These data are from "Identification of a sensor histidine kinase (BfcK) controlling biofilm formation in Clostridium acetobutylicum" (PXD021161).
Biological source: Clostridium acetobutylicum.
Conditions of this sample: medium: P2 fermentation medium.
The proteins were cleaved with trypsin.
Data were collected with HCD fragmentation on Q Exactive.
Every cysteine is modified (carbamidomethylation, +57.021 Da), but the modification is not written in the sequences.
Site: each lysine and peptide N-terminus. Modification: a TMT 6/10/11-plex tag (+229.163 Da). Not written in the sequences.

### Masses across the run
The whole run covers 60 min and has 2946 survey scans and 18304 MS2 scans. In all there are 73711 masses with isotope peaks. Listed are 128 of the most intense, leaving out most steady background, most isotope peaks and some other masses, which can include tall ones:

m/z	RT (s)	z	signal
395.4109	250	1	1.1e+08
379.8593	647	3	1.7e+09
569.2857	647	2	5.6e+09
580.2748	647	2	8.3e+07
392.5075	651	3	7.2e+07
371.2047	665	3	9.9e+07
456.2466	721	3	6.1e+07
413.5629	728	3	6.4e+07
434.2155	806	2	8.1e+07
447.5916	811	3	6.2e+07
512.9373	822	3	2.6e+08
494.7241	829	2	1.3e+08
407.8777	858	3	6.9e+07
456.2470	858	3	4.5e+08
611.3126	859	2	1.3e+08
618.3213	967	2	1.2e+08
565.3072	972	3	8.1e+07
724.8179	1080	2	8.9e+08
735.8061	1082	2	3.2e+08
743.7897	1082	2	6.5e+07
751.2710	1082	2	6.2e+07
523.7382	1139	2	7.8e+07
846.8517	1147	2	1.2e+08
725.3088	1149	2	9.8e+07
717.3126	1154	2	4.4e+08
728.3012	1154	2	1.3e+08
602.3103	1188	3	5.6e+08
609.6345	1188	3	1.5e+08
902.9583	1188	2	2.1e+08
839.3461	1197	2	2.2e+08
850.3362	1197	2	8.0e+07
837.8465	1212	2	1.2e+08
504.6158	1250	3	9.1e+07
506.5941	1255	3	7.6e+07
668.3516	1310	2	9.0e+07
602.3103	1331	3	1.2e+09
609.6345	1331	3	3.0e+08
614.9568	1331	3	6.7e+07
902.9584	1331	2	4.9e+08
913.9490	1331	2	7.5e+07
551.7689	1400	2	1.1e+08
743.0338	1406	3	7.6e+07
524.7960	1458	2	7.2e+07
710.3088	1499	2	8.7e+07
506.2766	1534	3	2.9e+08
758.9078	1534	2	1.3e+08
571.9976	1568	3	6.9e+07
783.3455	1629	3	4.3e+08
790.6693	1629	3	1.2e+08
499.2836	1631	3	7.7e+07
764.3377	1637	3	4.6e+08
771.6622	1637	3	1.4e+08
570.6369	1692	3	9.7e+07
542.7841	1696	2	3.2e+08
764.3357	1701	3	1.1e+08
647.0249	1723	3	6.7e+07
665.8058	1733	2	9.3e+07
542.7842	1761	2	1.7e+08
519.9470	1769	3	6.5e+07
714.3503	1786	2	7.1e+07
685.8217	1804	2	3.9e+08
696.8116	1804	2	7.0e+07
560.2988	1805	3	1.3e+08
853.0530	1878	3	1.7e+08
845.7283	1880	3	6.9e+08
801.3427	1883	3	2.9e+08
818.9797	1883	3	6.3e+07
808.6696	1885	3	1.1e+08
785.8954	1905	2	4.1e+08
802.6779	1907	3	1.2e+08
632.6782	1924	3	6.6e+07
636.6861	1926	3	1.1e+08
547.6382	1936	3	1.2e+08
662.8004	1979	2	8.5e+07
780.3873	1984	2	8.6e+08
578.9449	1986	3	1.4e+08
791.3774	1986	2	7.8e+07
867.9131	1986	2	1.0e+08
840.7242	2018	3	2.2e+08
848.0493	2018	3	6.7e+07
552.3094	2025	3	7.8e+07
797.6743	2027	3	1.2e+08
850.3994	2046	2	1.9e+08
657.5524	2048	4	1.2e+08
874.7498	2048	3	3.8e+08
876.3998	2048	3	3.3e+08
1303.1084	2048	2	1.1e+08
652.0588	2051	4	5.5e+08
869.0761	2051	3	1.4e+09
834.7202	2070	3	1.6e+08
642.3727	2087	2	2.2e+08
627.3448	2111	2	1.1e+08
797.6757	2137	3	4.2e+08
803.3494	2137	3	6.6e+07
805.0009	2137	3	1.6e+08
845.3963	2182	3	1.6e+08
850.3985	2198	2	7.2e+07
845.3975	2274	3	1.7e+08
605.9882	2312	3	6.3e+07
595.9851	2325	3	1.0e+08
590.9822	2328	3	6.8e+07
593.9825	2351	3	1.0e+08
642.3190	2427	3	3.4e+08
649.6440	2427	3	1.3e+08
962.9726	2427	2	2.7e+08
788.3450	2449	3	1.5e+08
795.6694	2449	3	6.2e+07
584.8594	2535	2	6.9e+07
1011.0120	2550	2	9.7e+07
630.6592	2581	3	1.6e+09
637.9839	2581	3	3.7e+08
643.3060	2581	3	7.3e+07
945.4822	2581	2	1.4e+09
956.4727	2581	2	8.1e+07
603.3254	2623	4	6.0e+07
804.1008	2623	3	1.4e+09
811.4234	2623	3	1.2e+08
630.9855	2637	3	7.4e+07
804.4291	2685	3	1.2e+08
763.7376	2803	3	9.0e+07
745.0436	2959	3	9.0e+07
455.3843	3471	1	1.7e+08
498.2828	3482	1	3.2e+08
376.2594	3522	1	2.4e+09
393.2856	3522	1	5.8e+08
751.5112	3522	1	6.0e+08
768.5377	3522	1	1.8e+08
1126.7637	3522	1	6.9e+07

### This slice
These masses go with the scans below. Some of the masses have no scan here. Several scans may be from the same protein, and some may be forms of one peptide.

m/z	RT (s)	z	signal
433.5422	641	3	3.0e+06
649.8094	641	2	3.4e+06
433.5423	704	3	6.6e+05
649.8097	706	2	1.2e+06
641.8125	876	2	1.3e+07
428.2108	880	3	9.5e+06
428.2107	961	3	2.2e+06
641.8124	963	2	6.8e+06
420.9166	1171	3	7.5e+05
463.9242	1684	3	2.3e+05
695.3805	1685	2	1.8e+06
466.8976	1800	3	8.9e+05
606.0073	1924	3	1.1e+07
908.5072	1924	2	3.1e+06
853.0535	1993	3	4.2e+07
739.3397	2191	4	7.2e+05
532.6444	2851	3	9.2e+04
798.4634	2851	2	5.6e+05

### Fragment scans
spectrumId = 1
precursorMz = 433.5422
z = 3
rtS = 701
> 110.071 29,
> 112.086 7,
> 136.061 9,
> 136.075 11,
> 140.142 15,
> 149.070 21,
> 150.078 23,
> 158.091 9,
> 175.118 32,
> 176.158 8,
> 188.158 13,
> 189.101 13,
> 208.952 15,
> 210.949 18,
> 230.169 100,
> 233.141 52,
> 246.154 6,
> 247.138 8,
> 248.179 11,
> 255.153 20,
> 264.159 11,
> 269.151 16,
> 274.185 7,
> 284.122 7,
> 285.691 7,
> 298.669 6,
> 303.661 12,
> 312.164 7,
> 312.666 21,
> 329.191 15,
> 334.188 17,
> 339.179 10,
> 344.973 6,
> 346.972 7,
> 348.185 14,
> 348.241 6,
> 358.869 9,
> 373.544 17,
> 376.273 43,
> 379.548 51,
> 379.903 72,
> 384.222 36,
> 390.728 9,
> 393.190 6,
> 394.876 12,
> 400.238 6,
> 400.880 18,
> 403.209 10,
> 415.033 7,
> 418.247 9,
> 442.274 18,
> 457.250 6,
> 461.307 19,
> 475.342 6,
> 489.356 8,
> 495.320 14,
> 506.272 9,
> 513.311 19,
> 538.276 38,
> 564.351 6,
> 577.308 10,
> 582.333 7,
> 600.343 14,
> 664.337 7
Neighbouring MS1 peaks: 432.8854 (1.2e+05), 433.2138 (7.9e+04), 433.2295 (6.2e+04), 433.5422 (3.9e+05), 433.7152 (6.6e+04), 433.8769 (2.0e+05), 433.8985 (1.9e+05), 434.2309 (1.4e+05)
Peak labels:
  110.07 Imm-H
  112.09 Imm-R-NH3
  158.09 y(1)-NH3
  175.12 y(1)
  230.17 intact tag
  246.15 y(2)
  269.15 b(3)-H3PO4^2
  312.67 b(4)-H3PO4^2
  329.19 y(3)-CH4SO
  348.19 b(5)-H3PO4^2
  393.19 y(3)
  400.24 b(2)-H3PO4
  400.88 parent-H3PO4^3
  442.27 y(4)-CH4SO
  506.27 y(4)
  513.31 y(5)-CH4SO
  577.31 y(5)
  600.34 y(6)-CH4SO
  664.34 y(6)
Peptide: T[Phospho]SHSAIM[Oxidation]AR
Confidence in the match: 60%
Next best: TS[Phospho]HSAIM[Oxidation]AR (25%); TSHS[Phospho]AIM[Oxidation]AR (15%)
The doubt is over which residue is modified.
Protein: Phosphoenolpyruvate-protein phosphotransferase (CA_C3087, Q97EM3)

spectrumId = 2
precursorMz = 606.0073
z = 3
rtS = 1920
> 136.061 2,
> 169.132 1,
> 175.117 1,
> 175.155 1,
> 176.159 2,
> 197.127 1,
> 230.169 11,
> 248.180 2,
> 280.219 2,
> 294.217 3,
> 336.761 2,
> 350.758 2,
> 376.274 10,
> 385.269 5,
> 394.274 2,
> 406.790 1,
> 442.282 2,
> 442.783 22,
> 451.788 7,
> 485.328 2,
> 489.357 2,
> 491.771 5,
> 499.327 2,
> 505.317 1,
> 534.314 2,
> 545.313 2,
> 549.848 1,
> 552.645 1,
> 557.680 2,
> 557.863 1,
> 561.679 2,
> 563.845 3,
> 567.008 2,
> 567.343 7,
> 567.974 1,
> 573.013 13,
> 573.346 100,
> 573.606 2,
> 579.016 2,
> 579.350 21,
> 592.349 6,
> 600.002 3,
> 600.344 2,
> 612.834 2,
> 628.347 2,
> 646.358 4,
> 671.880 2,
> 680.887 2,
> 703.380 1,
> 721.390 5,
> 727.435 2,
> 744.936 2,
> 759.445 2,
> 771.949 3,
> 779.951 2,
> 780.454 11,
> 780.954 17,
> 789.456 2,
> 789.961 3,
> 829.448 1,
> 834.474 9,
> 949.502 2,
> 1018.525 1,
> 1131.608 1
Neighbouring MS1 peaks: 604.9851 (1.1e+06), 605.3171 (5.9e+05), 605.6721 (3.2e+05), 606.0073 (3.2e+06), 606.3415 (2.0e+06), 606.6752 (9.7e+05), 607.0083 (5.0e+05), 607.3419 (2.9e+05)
Peak labels:
  230.17 intact tag
  294.22 b(1)^2
  350.76 b(2)^2
  376.27 y(1)
  385.27 b(3)-H3PO4^2
  442.78 b(4)-H3PO4^2
  491.77 b(4)^2
  499.33 b(5)-H3PO4^2
  505.32 y(2)
  563.85 b(6)-H3PO4^2
  573.35 parent-H3PO4^3
  592.35 y(3)
  600.00 parent-H2O^3
  612.83 b(6)^2
  671.88 b(8)-H3PO4^2
  703.38 y(4)-H2O
  721.39 y(4)
  834.47 y(5)
  949.50 y(6)
  1018.53 y(7)-H3PO4
  1131.61 y(8)-H3PO4
Peptide: KIS[Phospho]DIESEK
Confidence in the match: 99%
Protein: Phosphoenolpyruvate-protein phosphotransferase (CA_C3087, Q97EM3)

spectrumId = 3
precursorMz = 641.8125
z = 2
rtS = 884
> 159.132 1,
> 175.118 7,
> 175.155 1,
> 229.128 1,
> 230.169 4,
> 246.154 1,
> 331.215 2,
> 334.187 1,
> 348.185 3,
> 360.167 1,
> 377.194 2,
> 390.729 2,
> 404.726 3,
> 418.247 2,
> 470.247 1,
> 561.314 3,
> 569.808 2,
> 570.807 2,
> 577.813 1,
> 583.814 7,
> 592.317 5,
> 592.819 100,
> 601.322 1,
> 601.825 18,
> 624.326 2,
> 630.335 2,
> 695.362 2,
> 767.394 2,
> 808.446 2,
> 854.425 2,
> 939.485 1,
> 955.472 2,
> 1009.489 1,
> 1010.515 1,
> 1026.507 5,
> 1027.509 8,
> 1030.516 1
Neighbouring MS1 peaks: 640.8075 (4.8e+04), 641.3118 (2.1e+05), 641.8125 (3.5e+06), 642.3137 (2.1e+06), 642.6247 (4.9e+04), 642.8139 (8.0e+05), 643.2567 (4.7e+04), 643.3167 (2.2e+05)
Peak labels:
  175.12 y(1)
  229.13 y(2)-NH3
  230.17 intact tag
  246.15 y(2)
  331.22 b(1)
  348.19 b(5)-H3PO4^2
  360.17 y(3)-NH3
  377.19 y(3)
  404.73 b(6)-H3PO4^2
  418.25 b(2)
  470.25 b(7)-H3PO4^2
  561.31 y(5)
  592.82 parent-H3PO4^2
  624.33 b(4)-H3PO4
  630.34 y(6)-H3PO4
  695.36 b(5)-H3PO4
  767.39 y(7)-H3PO4
  808.45 b(6)-H3PO4
  854.43 y(8)-H3PO4
  939.49 b(7)-H3PO4
  1010.52 b(8)-H3PO4
Peptide: TSHS[Phospho]AIMAR
Confidence in the match: 99%
Protein: Phosphoenolpyruvate-protein phosphotransferase (CA_C3087, Q97EM3)

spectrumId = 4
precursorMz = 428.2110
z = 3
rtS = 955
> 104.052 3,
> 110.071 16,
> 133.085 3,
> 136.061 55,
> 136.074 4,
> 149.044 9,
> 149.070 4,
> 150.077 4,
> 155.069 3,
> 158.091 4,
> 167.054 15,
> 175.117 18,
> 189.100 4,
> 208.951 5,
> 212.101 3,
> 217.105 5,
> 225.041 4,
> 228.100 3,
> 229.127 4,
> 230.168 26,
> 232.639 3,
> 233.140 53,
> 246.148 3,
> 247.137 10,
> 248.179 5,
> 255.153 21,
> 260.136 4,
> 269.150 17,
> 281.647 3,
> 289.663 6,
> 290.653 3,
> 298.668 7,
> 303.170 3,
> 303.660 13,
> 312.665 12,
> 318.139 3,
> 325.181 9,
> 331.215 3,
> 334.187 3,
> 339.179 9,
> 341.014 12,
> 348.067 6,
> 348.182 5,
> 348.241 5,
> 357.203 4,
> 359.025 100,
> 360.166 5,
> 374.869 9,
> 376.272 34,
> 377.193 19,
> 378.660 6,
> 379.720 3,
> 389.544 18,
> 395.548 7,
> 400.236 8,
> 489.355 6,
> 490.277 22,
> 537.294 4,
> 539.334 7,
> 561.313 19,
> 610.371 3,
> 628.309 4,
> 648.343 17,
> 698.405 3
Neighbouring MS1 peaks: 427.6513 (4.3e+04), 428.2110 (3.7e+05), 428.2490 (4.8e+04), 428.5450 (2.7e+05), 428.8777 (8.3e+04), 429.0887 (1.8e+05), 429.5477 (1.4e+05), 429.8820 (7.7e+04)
The same neutral mass as scan 3, at another charge. A modification may sit on another residue here, which would move the fragments between the two sites. The peaks in common include that scan's b(1), y(1), y(3) and y(5).
Peak labels:
  104.05 Imm-M
  110.07 Imm-H
  158.09 y(1)-NH3
  175.12 y(1)
  189.10 y(3)^2
  229.13 y(2)-NH3
  230.17 intact tag
  269.15 b(3)-H3PO4^2
  312.67 b(4)-H3PO4^2
  318.14 b(3)^2
  331.22 b(1)
  348.18 b(5)-H3PO4^2
  360.17 y(3)-NH3
  377.19 y(3)
  395.55 parent-H3PO4^3
  400.24 b(2)-H3PO4
  490.28 y(4)
  537.29 b(3)-H3PO4
  561.31 y(5)
  648.34 y(6)
Peptide: TS[Phospho]HSAIMAR
Confidence in the match: 90%
Next best: T[Phospho]SHSAIMAR (5%)
The doubt is over which residue is modified.
Protein: Phosphoenolpyruvate-protein phosphotransferase (CA_C3087, Q97EM3)

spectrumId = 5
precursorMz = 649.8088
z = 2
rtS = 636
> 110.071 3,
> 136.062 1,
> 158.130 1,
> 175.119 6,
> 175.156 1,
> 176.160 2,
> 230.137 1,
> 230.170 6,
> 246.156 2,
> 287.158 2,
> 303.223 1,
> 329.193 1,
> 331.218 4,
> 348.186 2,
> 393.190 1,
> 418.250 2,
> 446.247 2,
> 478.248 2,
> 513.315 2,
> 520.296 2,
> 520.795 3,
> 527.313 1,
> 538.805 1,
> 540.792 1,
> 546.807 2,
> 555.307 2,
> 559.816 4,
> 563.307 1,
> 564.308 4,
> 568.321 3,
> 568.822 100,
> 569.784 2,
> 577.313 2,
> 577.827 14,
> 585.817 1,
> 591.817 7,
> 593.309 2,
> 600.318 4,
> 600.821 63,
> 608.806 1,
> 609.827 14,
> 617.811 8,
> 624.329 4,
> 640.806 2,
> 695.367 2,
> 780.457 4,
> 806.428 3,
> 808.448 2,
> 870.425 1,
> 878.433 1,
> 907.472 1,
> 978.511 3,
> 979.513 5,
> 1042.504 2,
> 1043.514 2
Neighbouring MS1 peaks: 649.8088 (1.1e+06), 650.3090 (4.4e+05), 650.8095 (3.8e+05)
Compared with scan 4, the neutral mass is about 15.99 Da heavier. Shared peaks include that scan's b(1) and y(1). Shifted by that mass: that scan's y(3) to 393.19, y(5) to 577.31.
Peak labels:
  110.07 Imm-H
  175.12 y(1)
  230.17 intact tag
  246.16 y(2)
  303.22 a(1)
  329.19 y(3)-CH4SO
  331.22 b(1)
  348.19 b(5)-H3PO4^2
  393.19 y(3)
  418.25 b(2)
  478.25 b(7)-H3PO4^2
  513.32 y(5)-CH4SO
  527.31 a(3)
  555.31 b(3)
  577.31 y(5)
  600.82 parent-H3PO4^2
  617.81 parent-CH4SO^2
  624.33 b(4)-H3PO4
  640.81 parent-H2O^2
  695.37 b(5)-H3PO4
  808.45 b(6)-H3PO4
  870.43 y(8)-H3PO4
Peptide: TSHS[Phospho]AIM[Oxidation]AR
Confidence in the match: 99%
Protein: Phosphoenolpyruvate-protein phosphotransferase (CA_C3087, Q97EM3)

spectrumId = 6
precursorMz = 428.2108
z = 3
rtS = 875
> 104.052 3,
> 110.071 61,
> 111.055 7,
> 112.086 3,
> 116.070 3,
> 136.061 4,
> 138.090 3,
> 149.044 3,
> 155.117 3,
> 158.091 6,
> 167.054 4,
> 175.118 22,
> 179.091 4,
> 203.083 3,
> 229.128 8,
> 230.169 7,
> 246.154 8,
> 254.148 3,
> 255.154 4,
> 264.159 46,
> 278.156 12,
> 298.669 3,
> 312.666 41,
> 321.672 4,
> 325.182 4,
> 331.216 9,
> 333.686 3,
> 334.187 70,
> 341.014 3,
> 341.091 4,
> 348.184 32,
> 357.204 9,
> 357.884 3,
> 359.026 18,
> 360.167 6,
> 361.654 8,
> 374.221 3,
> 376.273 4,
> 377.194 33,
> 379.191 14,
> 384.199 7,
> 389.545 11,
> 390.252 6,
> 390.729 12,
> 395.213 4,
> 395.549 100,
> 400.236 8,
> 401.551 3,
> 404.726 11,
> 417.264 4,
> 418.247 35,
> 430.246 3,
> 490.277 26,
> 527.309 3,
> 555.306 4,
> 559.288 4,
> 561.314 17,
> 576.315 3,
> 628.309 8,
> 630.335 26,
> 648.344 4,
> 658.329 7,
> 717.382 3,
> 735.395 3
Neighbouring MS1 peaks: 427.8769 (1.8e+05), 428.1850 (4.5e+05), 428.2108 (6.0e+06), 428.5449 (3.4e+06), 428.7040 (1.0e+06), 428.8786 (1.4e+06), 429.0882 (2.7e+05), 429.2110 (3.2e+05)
The same neutral mass as scan 3, in a different charge state and at about the same time. Shared peaks include scan 3's b(1), b(2), y(1), y(2), y(3) and y(5).
Peak labels:
  104.05 Imm-M
  110.07 Imm-H
  112.09 Imm-R-NH3
  158.09 y(1)-NH3
  175.12 y(1)
  203.08 internal-MA
  229.13 y(2)-NH3
  230.17 intact tag
  246.15 y(2)
  278.16 b(3)^2
  312.67 b(4)-H3PO4^2
  331.22 b(1)
  348.18 b(5)-H3PO4^2
  360.17 y(3)-NH3
  361.65 b(4)^2
  377.19 y(3)
  384.20 y(7)-H3PO4^2
  390.25 a(2)
  395.55 parent-H3PO4^3
  400.24 b(2)-H2O
  404.73 b(6)-H3PO4^2
  418.25 b(2)
  490.28 y(4)
  527.31 a(3)
  555.31 b(3)
  561.31 y(5)
  630.34 y(6)-H3PO4
Peptide: TSHS[Phospho]AIMAR
Confidence in the match: 99%
Protein: Phosphoenolpyruvate-protein phosphotransferase (CA_C3087, Q97EM3)

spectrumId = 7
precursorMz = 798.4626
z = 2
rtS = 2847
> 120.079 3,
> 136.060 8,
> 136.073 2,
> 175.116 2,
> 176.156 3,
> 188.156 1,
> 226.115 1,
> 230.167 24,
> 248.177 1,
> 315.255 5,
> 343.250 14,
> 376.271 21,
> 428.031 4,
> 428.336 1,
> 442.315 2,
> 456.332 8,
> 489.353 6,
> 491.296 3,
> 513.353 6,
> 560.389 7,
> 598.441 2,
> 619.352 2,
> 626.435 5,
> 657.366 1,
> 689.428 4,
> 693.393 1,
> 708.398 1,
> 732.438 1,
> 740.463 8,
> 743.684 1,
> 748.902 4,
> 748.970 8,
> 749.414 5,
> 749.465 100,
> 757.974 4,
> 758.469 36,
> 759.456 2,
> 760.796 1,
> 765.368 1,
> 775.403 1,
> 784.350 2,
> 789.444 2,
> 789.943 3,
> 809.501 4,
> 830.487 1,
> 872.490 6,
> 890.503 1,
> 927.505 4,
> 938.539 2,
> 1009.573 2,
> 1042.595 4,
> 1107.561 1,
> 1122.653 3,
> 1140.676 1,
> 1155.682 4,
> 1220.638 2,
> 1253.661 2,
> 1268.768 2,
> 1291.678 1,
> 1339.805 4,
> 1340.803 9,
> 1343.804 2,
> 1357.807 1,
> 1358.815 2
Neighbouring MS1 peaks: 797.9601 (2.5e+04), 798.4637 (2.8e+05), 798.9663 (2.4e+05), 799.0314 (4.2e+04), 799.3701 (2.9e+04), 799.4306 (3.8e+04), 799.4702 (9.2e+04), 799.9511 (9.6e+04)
Peak labels:
  230.17 intact tag
  315.26 a(1)
  343.25 b(1)
  376.27 y(1)
  428.34 a(2)
  456.33 b(2)
  489.35 y(2)
  513.35 b(3)
  560.39 y(3)
  598.44 a(4)
  626.44 b(4)
  689.43 y(4)
  749.47 parent-H3PO4^2
  789.44 parent-H2O^2
  789.94 parent-NH3^2
  809.50 b(6)-H3PO4
  872.49 y(6)-H3PO4
  938.54 b(7)-H3PO4
  1009.57 b(8)-H3PO4
  1042.60 y(8)-H3PO4
  1122.65 b(9)-H3PO4
  1155.68 y(9)-H3PO4
  1220.64 b(9)
  1253.66 y(9)
Peptide: LLGINS[Phospho]EAIK
Confidence in the match: 99%
Protein: Carbamoyl phosphate synthase large chain (carB, Q97FT3)

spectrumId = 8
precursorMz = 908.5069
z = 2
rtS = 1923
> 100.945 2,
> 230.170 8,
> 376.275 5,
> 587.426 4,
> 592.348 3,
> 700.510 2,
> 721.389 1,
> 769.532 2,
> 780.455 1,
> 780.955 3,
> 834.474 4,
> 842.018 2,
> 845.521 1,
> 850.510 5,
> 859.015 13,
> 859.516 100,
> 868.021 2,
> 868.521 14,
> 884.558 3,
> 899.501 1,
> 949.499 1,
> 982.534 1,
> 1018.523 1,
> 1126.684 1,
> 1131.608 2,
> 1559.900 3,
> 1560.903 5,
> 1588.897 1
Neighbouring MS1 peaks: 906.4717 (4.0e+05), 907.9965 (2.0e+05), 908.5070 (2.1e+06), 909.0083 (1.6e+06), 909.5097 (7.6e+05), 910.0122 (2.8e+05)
Same neutral mass as scan 2, in a different charge state and at about the same time. Shared peaks include that scan's y(1), y(3), y(4), y(5) and y(6).
Peak labels:
  230.17 intact tag
  376.28 y(1)
  587.43 b(1)
  592.35 y(3)
  700.51 b(2)
  721.39 y(4)
  769.53 b(3)-H3PO4
  834.47 y(5)
  859.52 parent-H3PO4^2
  884.56 b(4)-H3PO4
  899.50 parent-H2O^2
  949.50 y(6)
  982.53 b(4)
  1018.52 y(7)-H3PO4
  1126.68 b(6)-H3PO4
  1131.61 y(8)-H3PO4
Peptide: KIS[Phospho]DIESEK
Confidence in the match: 99%
Protein: Phosphoenolpyruvate-protein phosphotransferase (CA_C3087, Q97EM3)

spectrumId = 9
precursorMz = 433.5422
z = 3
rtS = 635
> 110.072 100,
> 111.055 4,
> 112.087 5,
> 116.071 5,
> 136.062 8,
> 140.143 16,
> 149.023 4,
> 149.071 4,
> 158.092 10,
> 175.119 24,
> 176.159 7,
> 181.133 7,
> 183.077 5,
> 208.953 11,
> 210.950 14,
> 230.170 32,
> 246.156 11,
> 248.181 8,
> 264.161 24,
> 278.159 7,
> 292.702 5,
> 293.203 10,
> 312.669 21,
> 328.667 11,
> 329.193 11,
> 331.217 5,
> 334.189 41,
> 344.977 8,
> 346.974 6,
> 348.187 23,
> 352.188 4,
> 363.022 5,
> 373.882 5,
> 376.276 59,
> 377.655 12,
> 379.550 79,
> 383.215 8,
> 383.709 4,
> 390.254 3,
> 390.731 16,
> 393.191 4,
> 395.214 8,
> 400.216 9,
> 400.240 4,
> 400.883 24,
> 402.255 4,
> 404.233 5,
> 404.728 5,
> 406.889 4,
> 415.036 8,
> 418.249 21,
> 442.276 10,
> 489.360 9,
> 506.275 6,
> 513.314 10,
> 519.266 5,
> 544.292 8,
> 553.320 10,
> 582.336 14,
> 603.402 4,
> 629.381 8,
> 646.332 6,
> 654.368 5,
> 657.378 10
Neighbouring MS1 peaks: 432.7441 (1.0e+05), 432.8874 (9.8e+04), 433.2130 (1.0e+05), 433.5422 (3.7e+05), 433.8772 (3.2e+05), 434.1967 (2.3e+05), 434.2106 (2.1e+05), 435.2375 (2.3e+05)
The same neutral mass as scan 5, at another charge and at about the same time. Recurring here: that scan's b(1), b(2), y(1), y(2) and y(3).
Peak labels:
  110.07 Imm-H
  112.09 Imm-R-NH3
  158.09 y(1)-NH3
  175.12 y(1)
  230.17 intact tag
  246.16 y(2)
  278.16 b(3)^2
  312.67 b(4)-H3PO4^2
  329.19 y(3)-CH4SO
  331.22 b(1)
  348.19 b(5)-H3PO4^2
  390.25 a(2)
  393.19 y(3)
  400.24 b(2)-H2O
  400.88 parent-H3PO4^3
  404.73 b(6)-H3PO4^2
  418.25 b(2)
  442.28 y(4)-CH4SO
  506.28 y(4)
  513.31 y(5)-CH4SO
  646.33 y(6)-H3PO4
Peptide: TSHS[Phospho]AIM[Oxidation]AR
Confidence in the match: 99%
Protein: Phosphoenolpyruvate-protein phosphotransferase (CA_C3087, Q97EM3)

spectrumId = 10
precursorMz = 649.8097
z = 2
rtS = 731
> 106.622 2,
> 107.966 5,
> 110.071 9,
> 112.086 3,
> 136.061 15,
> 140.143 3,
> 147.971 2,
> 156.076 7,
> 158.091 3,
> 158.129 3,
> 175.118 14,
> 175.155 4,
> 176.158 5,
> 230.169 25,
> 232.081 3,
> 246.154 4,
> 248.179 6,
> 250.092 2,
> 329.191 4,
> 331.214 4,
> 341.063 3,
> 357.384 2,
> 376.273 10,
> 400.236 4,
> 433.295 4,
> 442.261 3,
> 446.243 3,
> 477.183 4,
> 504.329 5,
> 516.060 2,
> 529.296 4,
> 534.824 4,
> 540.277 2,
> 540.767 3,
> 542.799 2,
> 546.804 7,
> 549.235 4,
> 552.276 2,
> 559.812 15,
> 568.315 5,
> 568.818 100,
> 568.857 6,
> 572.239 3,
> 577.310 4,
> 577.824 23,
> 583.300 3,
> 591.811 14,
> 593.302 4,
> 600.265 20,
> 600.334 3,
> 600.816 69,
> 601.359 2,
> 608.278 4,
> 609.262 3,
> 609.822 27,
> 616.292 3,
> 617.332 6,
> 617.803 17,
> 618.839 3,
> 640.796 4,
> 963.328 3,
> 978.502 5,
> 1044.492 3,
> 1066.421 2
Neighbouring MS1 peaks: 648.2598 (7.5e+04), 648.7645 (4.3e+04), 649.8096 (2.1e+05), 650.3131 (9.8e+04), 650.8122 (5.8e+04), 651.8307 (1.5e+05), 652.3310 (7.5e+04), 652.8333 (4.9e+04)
Same neutral mass as scan 9, at another charge, but 2 min later. A modification may sit on another residue here, which would move the fragments between the two sites. Recurring here: that scan's b(1), y(1) and y(2).
Peak labels:
  110.07 Imm-H
  112.09 Imm-R-NH3
  158.09 y(1)-NH3
  175.12 y(1)
  230.17 intact tag
  246.15 y(2)
  329.19 y(3)-CH4SO
  331.21 b(1)
  400.24 b(2)-H3PO4
  577.31 y(5)
  600.82 parent-H3PO4^2
  640.80 parent-H2O^2
Peptide: TS[Phospho]HSAIM[Oxidation]AR
Confidence in the match: 70%
Next best: TSHS[Phospho]AIM[Oxidation]AR (25%)
The doubt is over which residue is modified.
Protein: Phosphoenolpyruvate-protein phosphotransferase (CA_C3087, Q97EM3)

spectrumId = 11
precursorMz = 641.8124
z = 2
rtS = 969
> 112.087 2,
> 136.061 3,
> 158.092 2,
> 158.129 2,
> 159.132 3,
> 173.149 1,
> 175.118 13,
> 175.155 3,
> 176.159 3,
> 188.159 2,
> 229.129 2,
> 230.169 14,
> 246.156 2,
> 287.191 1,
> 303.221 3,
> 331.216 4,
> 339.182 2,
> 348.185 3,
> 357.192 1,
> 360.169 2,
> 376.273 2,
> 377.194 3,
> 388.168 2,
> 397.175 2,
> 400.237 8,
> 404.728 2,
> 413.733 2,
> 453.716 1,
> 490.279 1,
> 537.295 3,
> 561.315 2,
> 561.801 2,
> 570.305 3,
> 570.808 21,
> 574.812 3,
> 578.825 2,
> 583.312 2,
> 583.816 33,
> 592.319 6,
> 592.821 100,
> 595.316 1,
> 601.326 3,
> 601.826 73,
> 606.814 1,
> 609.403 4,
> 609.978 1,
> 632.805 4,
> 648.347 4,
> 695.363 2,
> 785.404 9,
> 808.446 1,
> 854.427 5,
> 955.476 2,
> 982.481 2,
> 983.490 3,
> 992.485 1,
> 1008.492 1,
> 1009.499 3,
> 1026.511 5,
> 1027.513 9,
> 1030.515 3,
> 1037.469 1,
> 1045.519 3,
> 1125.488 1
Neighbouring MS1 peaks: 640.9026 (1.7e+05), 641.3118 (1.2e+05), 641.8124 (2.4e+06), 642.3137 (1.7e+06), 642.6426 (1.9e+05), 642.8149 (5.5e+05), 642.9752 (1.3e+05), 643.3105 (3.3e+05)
The same precursor as scan 3. A modification may sit on another residue here, which would move the fragments between the two sites. Shared peaks include scan 3's b(1), y(1), y(2), y(3) and y(5).
Peak labels:
  112.09 Imm-R-NH3
  158.09 y(1)-NH3
  175.12 y(1)
  229.13 y(2)-NH3
  230.17 intact tag
  246.16 y(2)
  303.22 a(1)
  331.22 b(1)
  348.19 b(5)-H3PO4^2
  360.17 y(3)-NH3
  377.19 y(3)
  388.17 b(5)-H2O^2
  397.18 b(5)^2
  400.24 b(2)-H3PO4
  404.73 b(6)-H3PO4^2
  453.72 b(6)^2
  490.28 y(4)
  537.30 b(3)-H3PO4
  561.32 y(5)
  592.82 parent-H3PO4^2
  632.81 parent-H2O^2
  648.35 y(6)
  695.36 b(5)-H3PO4
  785.40 y(7)
  808.45 b(6)-H3PO4
  854.43 y(8)-H3PO4
  1037.47 b(7)
Peptide: TS[Phospho]HSAIMAR
Confidence in the match: 98%
Protein: Phosphoenolpyruvate-protein phosphotransferase (CA_C3087, Q97EM3)

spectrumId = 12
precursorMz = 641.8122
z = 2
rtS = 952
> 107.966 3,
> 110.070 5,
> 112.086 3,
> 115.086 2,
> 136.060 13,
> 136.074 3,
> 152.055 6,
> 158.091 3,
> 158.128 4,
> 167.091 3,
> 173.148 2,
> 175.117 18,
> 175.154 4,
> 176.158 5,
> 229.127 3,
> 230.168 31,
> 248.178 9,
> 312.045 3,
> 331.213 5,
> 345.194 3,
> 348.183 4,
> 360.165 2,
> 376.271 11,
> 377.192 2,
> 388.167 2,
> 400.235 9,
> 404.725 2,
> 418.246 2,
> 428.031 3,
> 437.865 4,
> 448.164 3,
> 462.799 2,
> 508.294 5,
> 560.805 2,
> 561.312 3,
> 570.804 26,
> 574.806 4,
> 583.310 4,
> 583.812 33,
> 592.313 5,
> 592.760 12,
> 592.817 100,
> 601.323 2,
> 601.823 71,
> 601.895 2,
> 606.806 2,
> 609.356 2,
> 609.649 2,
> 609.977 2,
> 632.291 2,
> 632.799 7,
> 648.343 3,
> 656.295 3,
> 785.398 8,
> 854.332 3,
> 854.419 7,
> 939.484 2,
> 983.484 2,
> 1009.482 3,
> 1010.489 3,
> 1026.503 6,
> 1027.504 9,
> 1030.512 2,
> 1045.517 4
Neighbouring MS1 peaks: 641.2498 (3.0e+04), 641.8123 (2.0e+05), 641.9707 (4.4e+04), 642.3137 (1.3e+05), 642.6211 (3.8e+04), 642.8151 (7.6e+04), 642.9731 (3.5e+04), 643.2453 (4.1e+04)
The same precursor as scan 11 and at about the same time. The peaks in common include that scan's b(1), y(1), y(3), y(5), y(6) and y(7).
Peak labels:
  110.07 Imm-H
  112.09 Imm-R-NH3
  158.09 y(1)-NH3
  175.12 y(1)
  229.13 y(2)-NH3
  230.17 intact tag
  331.21 b(1)
  348.18 b(5)-H3PO4^2
  360.17 y(3)-NH3
  377.19 y(3)
  388.17 b(5)-H2O^2
  400.24 b(2)-H3PO4
  404.73 b(6)-H3PO4^2
  561.31 y(5)
  592.82 parent-H3PO4^2
  632.80 parent-H2O^2
  648.34 y(6)
  785.40 y(7)
  854.42 y(8)-H3PO4
  939.48 b(7)-H3PO4
Peptide: TS[Phospho]HSAIMAR
Confidence in the match: 95%
Protein: Phosphoenolpyruvate-protein phosphotransferase (CA_C3087, Q97EM3)

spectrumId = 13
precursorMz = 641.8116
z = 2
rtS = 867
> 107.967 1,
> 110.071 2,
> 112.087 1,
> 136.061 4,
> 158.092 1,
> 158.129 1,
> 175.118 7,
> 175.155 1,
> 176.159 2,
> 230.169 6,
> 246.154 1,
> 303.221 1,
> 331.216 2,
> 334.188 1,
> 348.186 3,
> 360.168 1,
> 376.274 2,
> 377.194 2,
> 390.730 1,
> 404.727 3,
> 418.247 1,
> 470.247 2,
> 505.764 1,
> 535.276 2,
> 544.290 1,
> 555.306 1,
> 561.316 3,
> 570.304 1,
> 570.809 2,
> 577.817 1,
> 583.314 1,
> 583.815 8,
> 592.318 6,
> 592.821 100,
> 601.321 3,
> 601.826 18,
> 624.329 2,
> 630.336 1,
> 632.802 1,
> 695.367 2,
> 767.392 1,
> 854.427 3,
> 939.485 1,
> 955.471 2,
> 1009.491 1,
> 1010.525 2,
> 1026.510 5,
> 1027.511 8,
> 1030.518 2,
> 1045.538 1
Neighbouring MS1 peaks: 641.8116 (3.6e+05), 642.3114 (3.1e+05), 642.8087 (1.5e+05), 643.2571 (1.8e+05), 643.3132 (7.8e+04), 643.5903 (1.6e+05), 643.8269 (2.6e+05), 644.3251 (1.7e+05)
The same precursor as scan 12. A modification may sit on another residue here, which would move the fragments between the two sites. Shared peaks include scan 12's b(1), y(1), y(3) and y(5).
Peak labels:
  110.07 Imm-H
  112.09 Imm-R-NH3
  158.09 y(1)-NH3
  175.12 y(1)
  230.17 intact tag
  246.15 y(2)
  303.22 a(1)
  331.22 b(1)
  348.19 b(5)-H3PO4^2
  360.17 y(3)-NH3
  377.19 y(3)
  404.73 b(6)-H3PO4^2
  418.25 b(2)
  470.25 b(7)-H3PO4^2
  505.76 b(8)-H3PO4^2
  544.29 y(5)-NH3
  555.31 b(3)
  561.32 y(5)
  592.82 parent-H3PO4^2
  624.33 b(4)-H3PO4
  630.34 y(6)-H3PO4
  632.80 parent-H2O^2
  695.37 b(5)-H3PO4
  767.39 y(7)-H3PO4
  854.43 y(8)-H3PO4
  939.49 b(7)-H3PO4
  1010.53 b(8)-H3PO4
Peptide: TSHS[Phospho]AIMAR
Confidence in the match: 99%
Protein: Phosphoenolpyruvate-protein phosphotransferase (CA_C3087, Q97EM3)

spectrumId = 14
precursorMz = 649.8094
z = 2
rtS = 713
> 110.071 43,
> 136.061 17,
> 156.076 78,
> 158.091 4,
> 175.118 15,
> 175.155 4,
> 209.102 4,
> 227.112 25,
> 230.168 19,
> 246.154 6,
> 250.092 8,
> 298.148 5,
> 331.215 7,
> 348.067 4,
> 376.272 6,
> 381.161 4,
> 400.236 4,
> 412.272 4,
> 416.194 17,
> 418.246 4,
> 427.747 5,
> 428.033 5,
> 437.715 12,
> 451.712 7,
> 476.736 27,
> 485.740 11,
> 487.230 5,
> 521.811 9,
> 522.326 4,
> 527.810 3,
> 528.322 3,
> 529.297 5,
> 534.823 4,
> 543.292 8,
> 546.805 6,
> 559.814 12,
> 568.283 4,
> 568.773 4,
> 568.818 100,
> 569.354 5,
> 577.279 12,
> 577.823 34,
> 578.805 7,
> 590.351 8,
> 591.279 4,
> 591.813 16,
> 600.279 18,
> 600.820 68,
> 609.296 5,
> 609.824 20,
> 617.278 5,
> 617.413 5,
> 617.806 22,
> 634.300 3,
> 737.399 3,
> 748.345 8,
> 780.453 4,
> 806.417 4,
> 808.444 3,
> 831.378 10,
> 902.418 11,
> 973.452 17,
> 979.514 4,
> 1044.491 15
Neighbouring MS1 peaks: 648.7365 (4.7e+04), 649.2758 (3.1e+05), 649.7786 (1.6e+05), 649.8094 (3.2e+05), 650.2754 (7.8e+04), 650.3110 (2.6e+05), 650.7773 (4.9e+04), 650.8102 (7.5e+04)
Same neutral mass as scan 9, at another charge. The peaks in common include scan 9's b(1), b(2), y(1) and y(2).
Peak labels:
  110.07 Imm-H
  158.09 y(1)-NH3
  175.12 y(1)
  230.17 intact tag
  246.15 y(2)
  331.22 b(1)
  400.24 b(2)-H2O
  418.25 b(2)
  600.82 parent-H3PO4^2
  617.81 parent-CH4SO^2
  808.44 b(6)-H3PO4
Peptide: TSHS[Phospho]AIM[Oxidation]AR
Confidence in the match: 75%
Next best: TS[Phospho]HSAIM[Oxidation]AR (20%)
The doubt is over which residue is modified.
Protein: Phosphoenolpyruvate-protein phosphotransferase (CA_C3087, Q97EM3)

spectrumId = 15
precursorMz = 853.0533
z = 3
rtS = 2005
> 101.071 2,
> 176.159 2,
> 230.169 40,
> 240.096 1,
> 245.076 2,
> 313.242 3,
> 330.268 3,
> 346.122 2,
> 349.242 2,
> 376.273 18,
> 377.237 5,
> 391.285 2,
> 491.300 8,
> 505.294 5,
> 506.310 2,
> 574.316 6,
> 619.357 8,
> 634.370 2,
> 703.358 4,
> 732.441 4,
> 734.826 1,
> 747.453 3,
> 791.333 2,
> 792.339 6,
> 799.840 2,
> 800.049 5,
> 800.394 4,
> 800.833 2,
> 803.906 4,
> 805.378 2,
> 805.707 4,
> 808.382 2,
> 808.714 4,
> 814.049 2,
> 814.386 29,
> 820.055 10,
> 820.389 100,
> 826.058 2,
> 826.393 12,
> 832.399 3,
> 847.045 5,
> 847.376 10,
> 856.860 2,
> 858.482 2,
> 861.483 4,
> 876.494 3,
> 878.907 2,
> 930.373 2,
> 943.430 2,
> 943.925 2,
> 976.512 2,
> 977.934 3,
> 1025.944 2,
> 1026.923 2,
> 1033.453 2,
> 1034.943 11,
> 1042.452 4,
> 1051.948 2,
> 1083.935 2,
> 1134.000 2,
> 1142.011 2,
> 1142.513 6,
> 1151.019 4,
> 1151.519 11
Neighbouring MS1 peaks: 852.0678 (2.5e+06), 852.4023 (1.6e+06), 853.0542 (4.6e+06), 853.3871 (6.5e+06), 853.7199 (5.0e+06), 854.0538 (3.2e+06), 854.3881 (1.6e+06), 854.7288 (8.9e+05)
Peak labels: no ion series assigned
Peptide: unknown

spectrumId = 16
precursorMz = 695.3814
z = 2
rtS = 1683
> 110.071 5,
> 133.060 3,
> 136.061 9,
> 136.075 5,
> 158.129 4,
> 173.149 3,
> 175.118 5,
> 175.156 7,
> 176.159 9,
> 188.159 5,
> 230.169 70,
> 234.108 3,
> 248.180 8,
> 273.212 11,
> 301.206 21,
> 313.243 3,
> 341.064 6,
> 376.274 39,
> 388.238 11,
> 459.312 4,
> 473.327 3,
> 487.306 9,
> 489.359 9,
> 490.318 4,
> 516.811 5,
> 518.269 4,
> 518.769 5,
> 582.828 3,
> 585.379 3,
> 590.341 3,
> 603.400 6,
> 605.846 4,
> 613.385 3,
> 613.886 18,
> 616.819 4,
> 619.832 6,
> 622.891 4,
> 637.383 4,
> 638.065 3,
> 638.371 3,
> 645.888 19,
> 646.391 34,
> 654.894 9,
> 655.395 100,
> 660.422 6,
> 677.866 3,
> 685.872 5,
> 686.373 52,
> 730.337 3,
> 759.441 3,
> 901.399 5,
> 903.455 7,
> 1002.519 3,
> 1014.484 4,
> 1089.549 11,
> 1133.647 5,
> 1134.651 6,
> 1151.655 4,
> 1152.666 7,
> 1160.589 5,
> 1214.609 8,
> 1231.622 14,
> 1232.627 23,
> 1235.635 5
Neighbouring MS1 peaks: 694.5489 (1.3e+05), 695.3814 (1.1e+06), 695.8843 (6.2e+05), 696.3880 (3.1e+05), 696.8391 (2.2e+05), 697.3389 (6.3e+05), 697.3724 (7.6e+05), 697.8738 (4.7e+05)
Peak labels:
  136.08 Imm-Y
  230.17 intact tag
  273.21 a(1)
  301.21 b(1)
  376.27 y(1)
  388.24 b(2)
  459.31 a(3)
  487.31 b(3)
  489.36 y(2)
  603.40 y(3)
  646.39 parent-H3PO4^2
  660.42 y(4)
  686.37 parent-H2O^2
  730.34 b(4)
  901.40 b(6)
  903.46 y(5)
  1002.52 y(6)
  1014.48 b(7)
  1089.55 y(7)
Peptide: ASVY[Phospho]GNLK
Confidence in the match: 99%
Protein: Phosphoenolpyruvate-protein phosphotransferase (CA_C3087, Q97EM3)

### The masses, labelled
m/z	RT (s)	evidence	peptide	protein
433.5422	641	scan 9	TSHS[Phospho]AIM[Oxidation]AR	Phosphoenolpyruvate-protein phosphotransferase (Q97EM3)
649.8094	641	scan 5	TSHS[Phospho]AIM[Oxidation]AR	Phosphoenolpyruvate-protein phosphotransferase (Q97EM3)
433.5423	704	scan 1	T[Phospho]SHSAIM[Oxidation]AR (site uncertain)	Phosphoenolpyruvate-protein phosphotransferase (Q97EM3)
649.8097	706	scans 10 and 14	TSHS[Phospho]AIM[Oxidation]AR (site uncertain)	Phosphoenolpyruvate-protein phosphotransferase (Q97EM3)
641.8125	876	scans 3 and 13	TSHS[Phospho]AIMAR	Phosphoenolpyruvate-protein phosphotransferase (Q97EM3)
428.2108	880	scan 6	TSHS[Phospho]AIMAR	Phosphoenolpyruvate-protein phosphotransferase (Q97EM3)
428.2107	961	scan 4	TS[Phospho]HSAIMAR (site uncertain)	Phosphoenolpyruvate-protein phosphotransferase (Q97EM3)
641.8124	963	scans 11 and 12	TS[Phospho]HSAIMAR	Phosphoenolpyruvate-protein phosphotransferase (Q97EM3)
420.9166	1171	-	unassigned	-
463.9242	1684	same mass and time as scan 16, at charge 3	ASVY[Phospho]GNLK	Phosphoenolpyruvate-protein phosphotransferase (Q97EM3)
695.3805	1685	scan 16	ASVY[Phospho]GNLK	Phosphoenolpyruvate-protein phosphotransferase (Q97EM3)
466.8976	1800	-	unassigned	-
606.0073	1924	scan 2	KIS[Phospho]DIESEK	Phosphoenolpyruvate-protein phosphotransferase (Q97EM3)
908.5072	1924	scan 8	KIS[Phospho]DIESEK	Phosphoenolpyruvate-protein phosphotransferase (Q97EM3)
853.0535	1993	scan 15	unassigned	-
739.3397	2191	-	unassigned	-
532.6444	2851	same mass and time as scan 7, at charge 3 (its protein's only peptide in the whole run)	LLGINS[Phospho]EAIK	carB (rests on one peptide)
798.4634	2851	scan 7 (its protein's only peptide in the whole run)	LLGINS[Phospho]EAIK	carB (rests on one peptide)

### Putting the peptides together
- Scans 1, 2, 3, 4, 5, 6, 8, 9, 10, 11, 12, 13, 14 and 16: 3 peptides of Phosphoenolpyruvate-protein phosphotransferase (CA_C3087, Q97EM3). These scans cover residues 31-39, 186-194 and 379-386 of its 539 residues.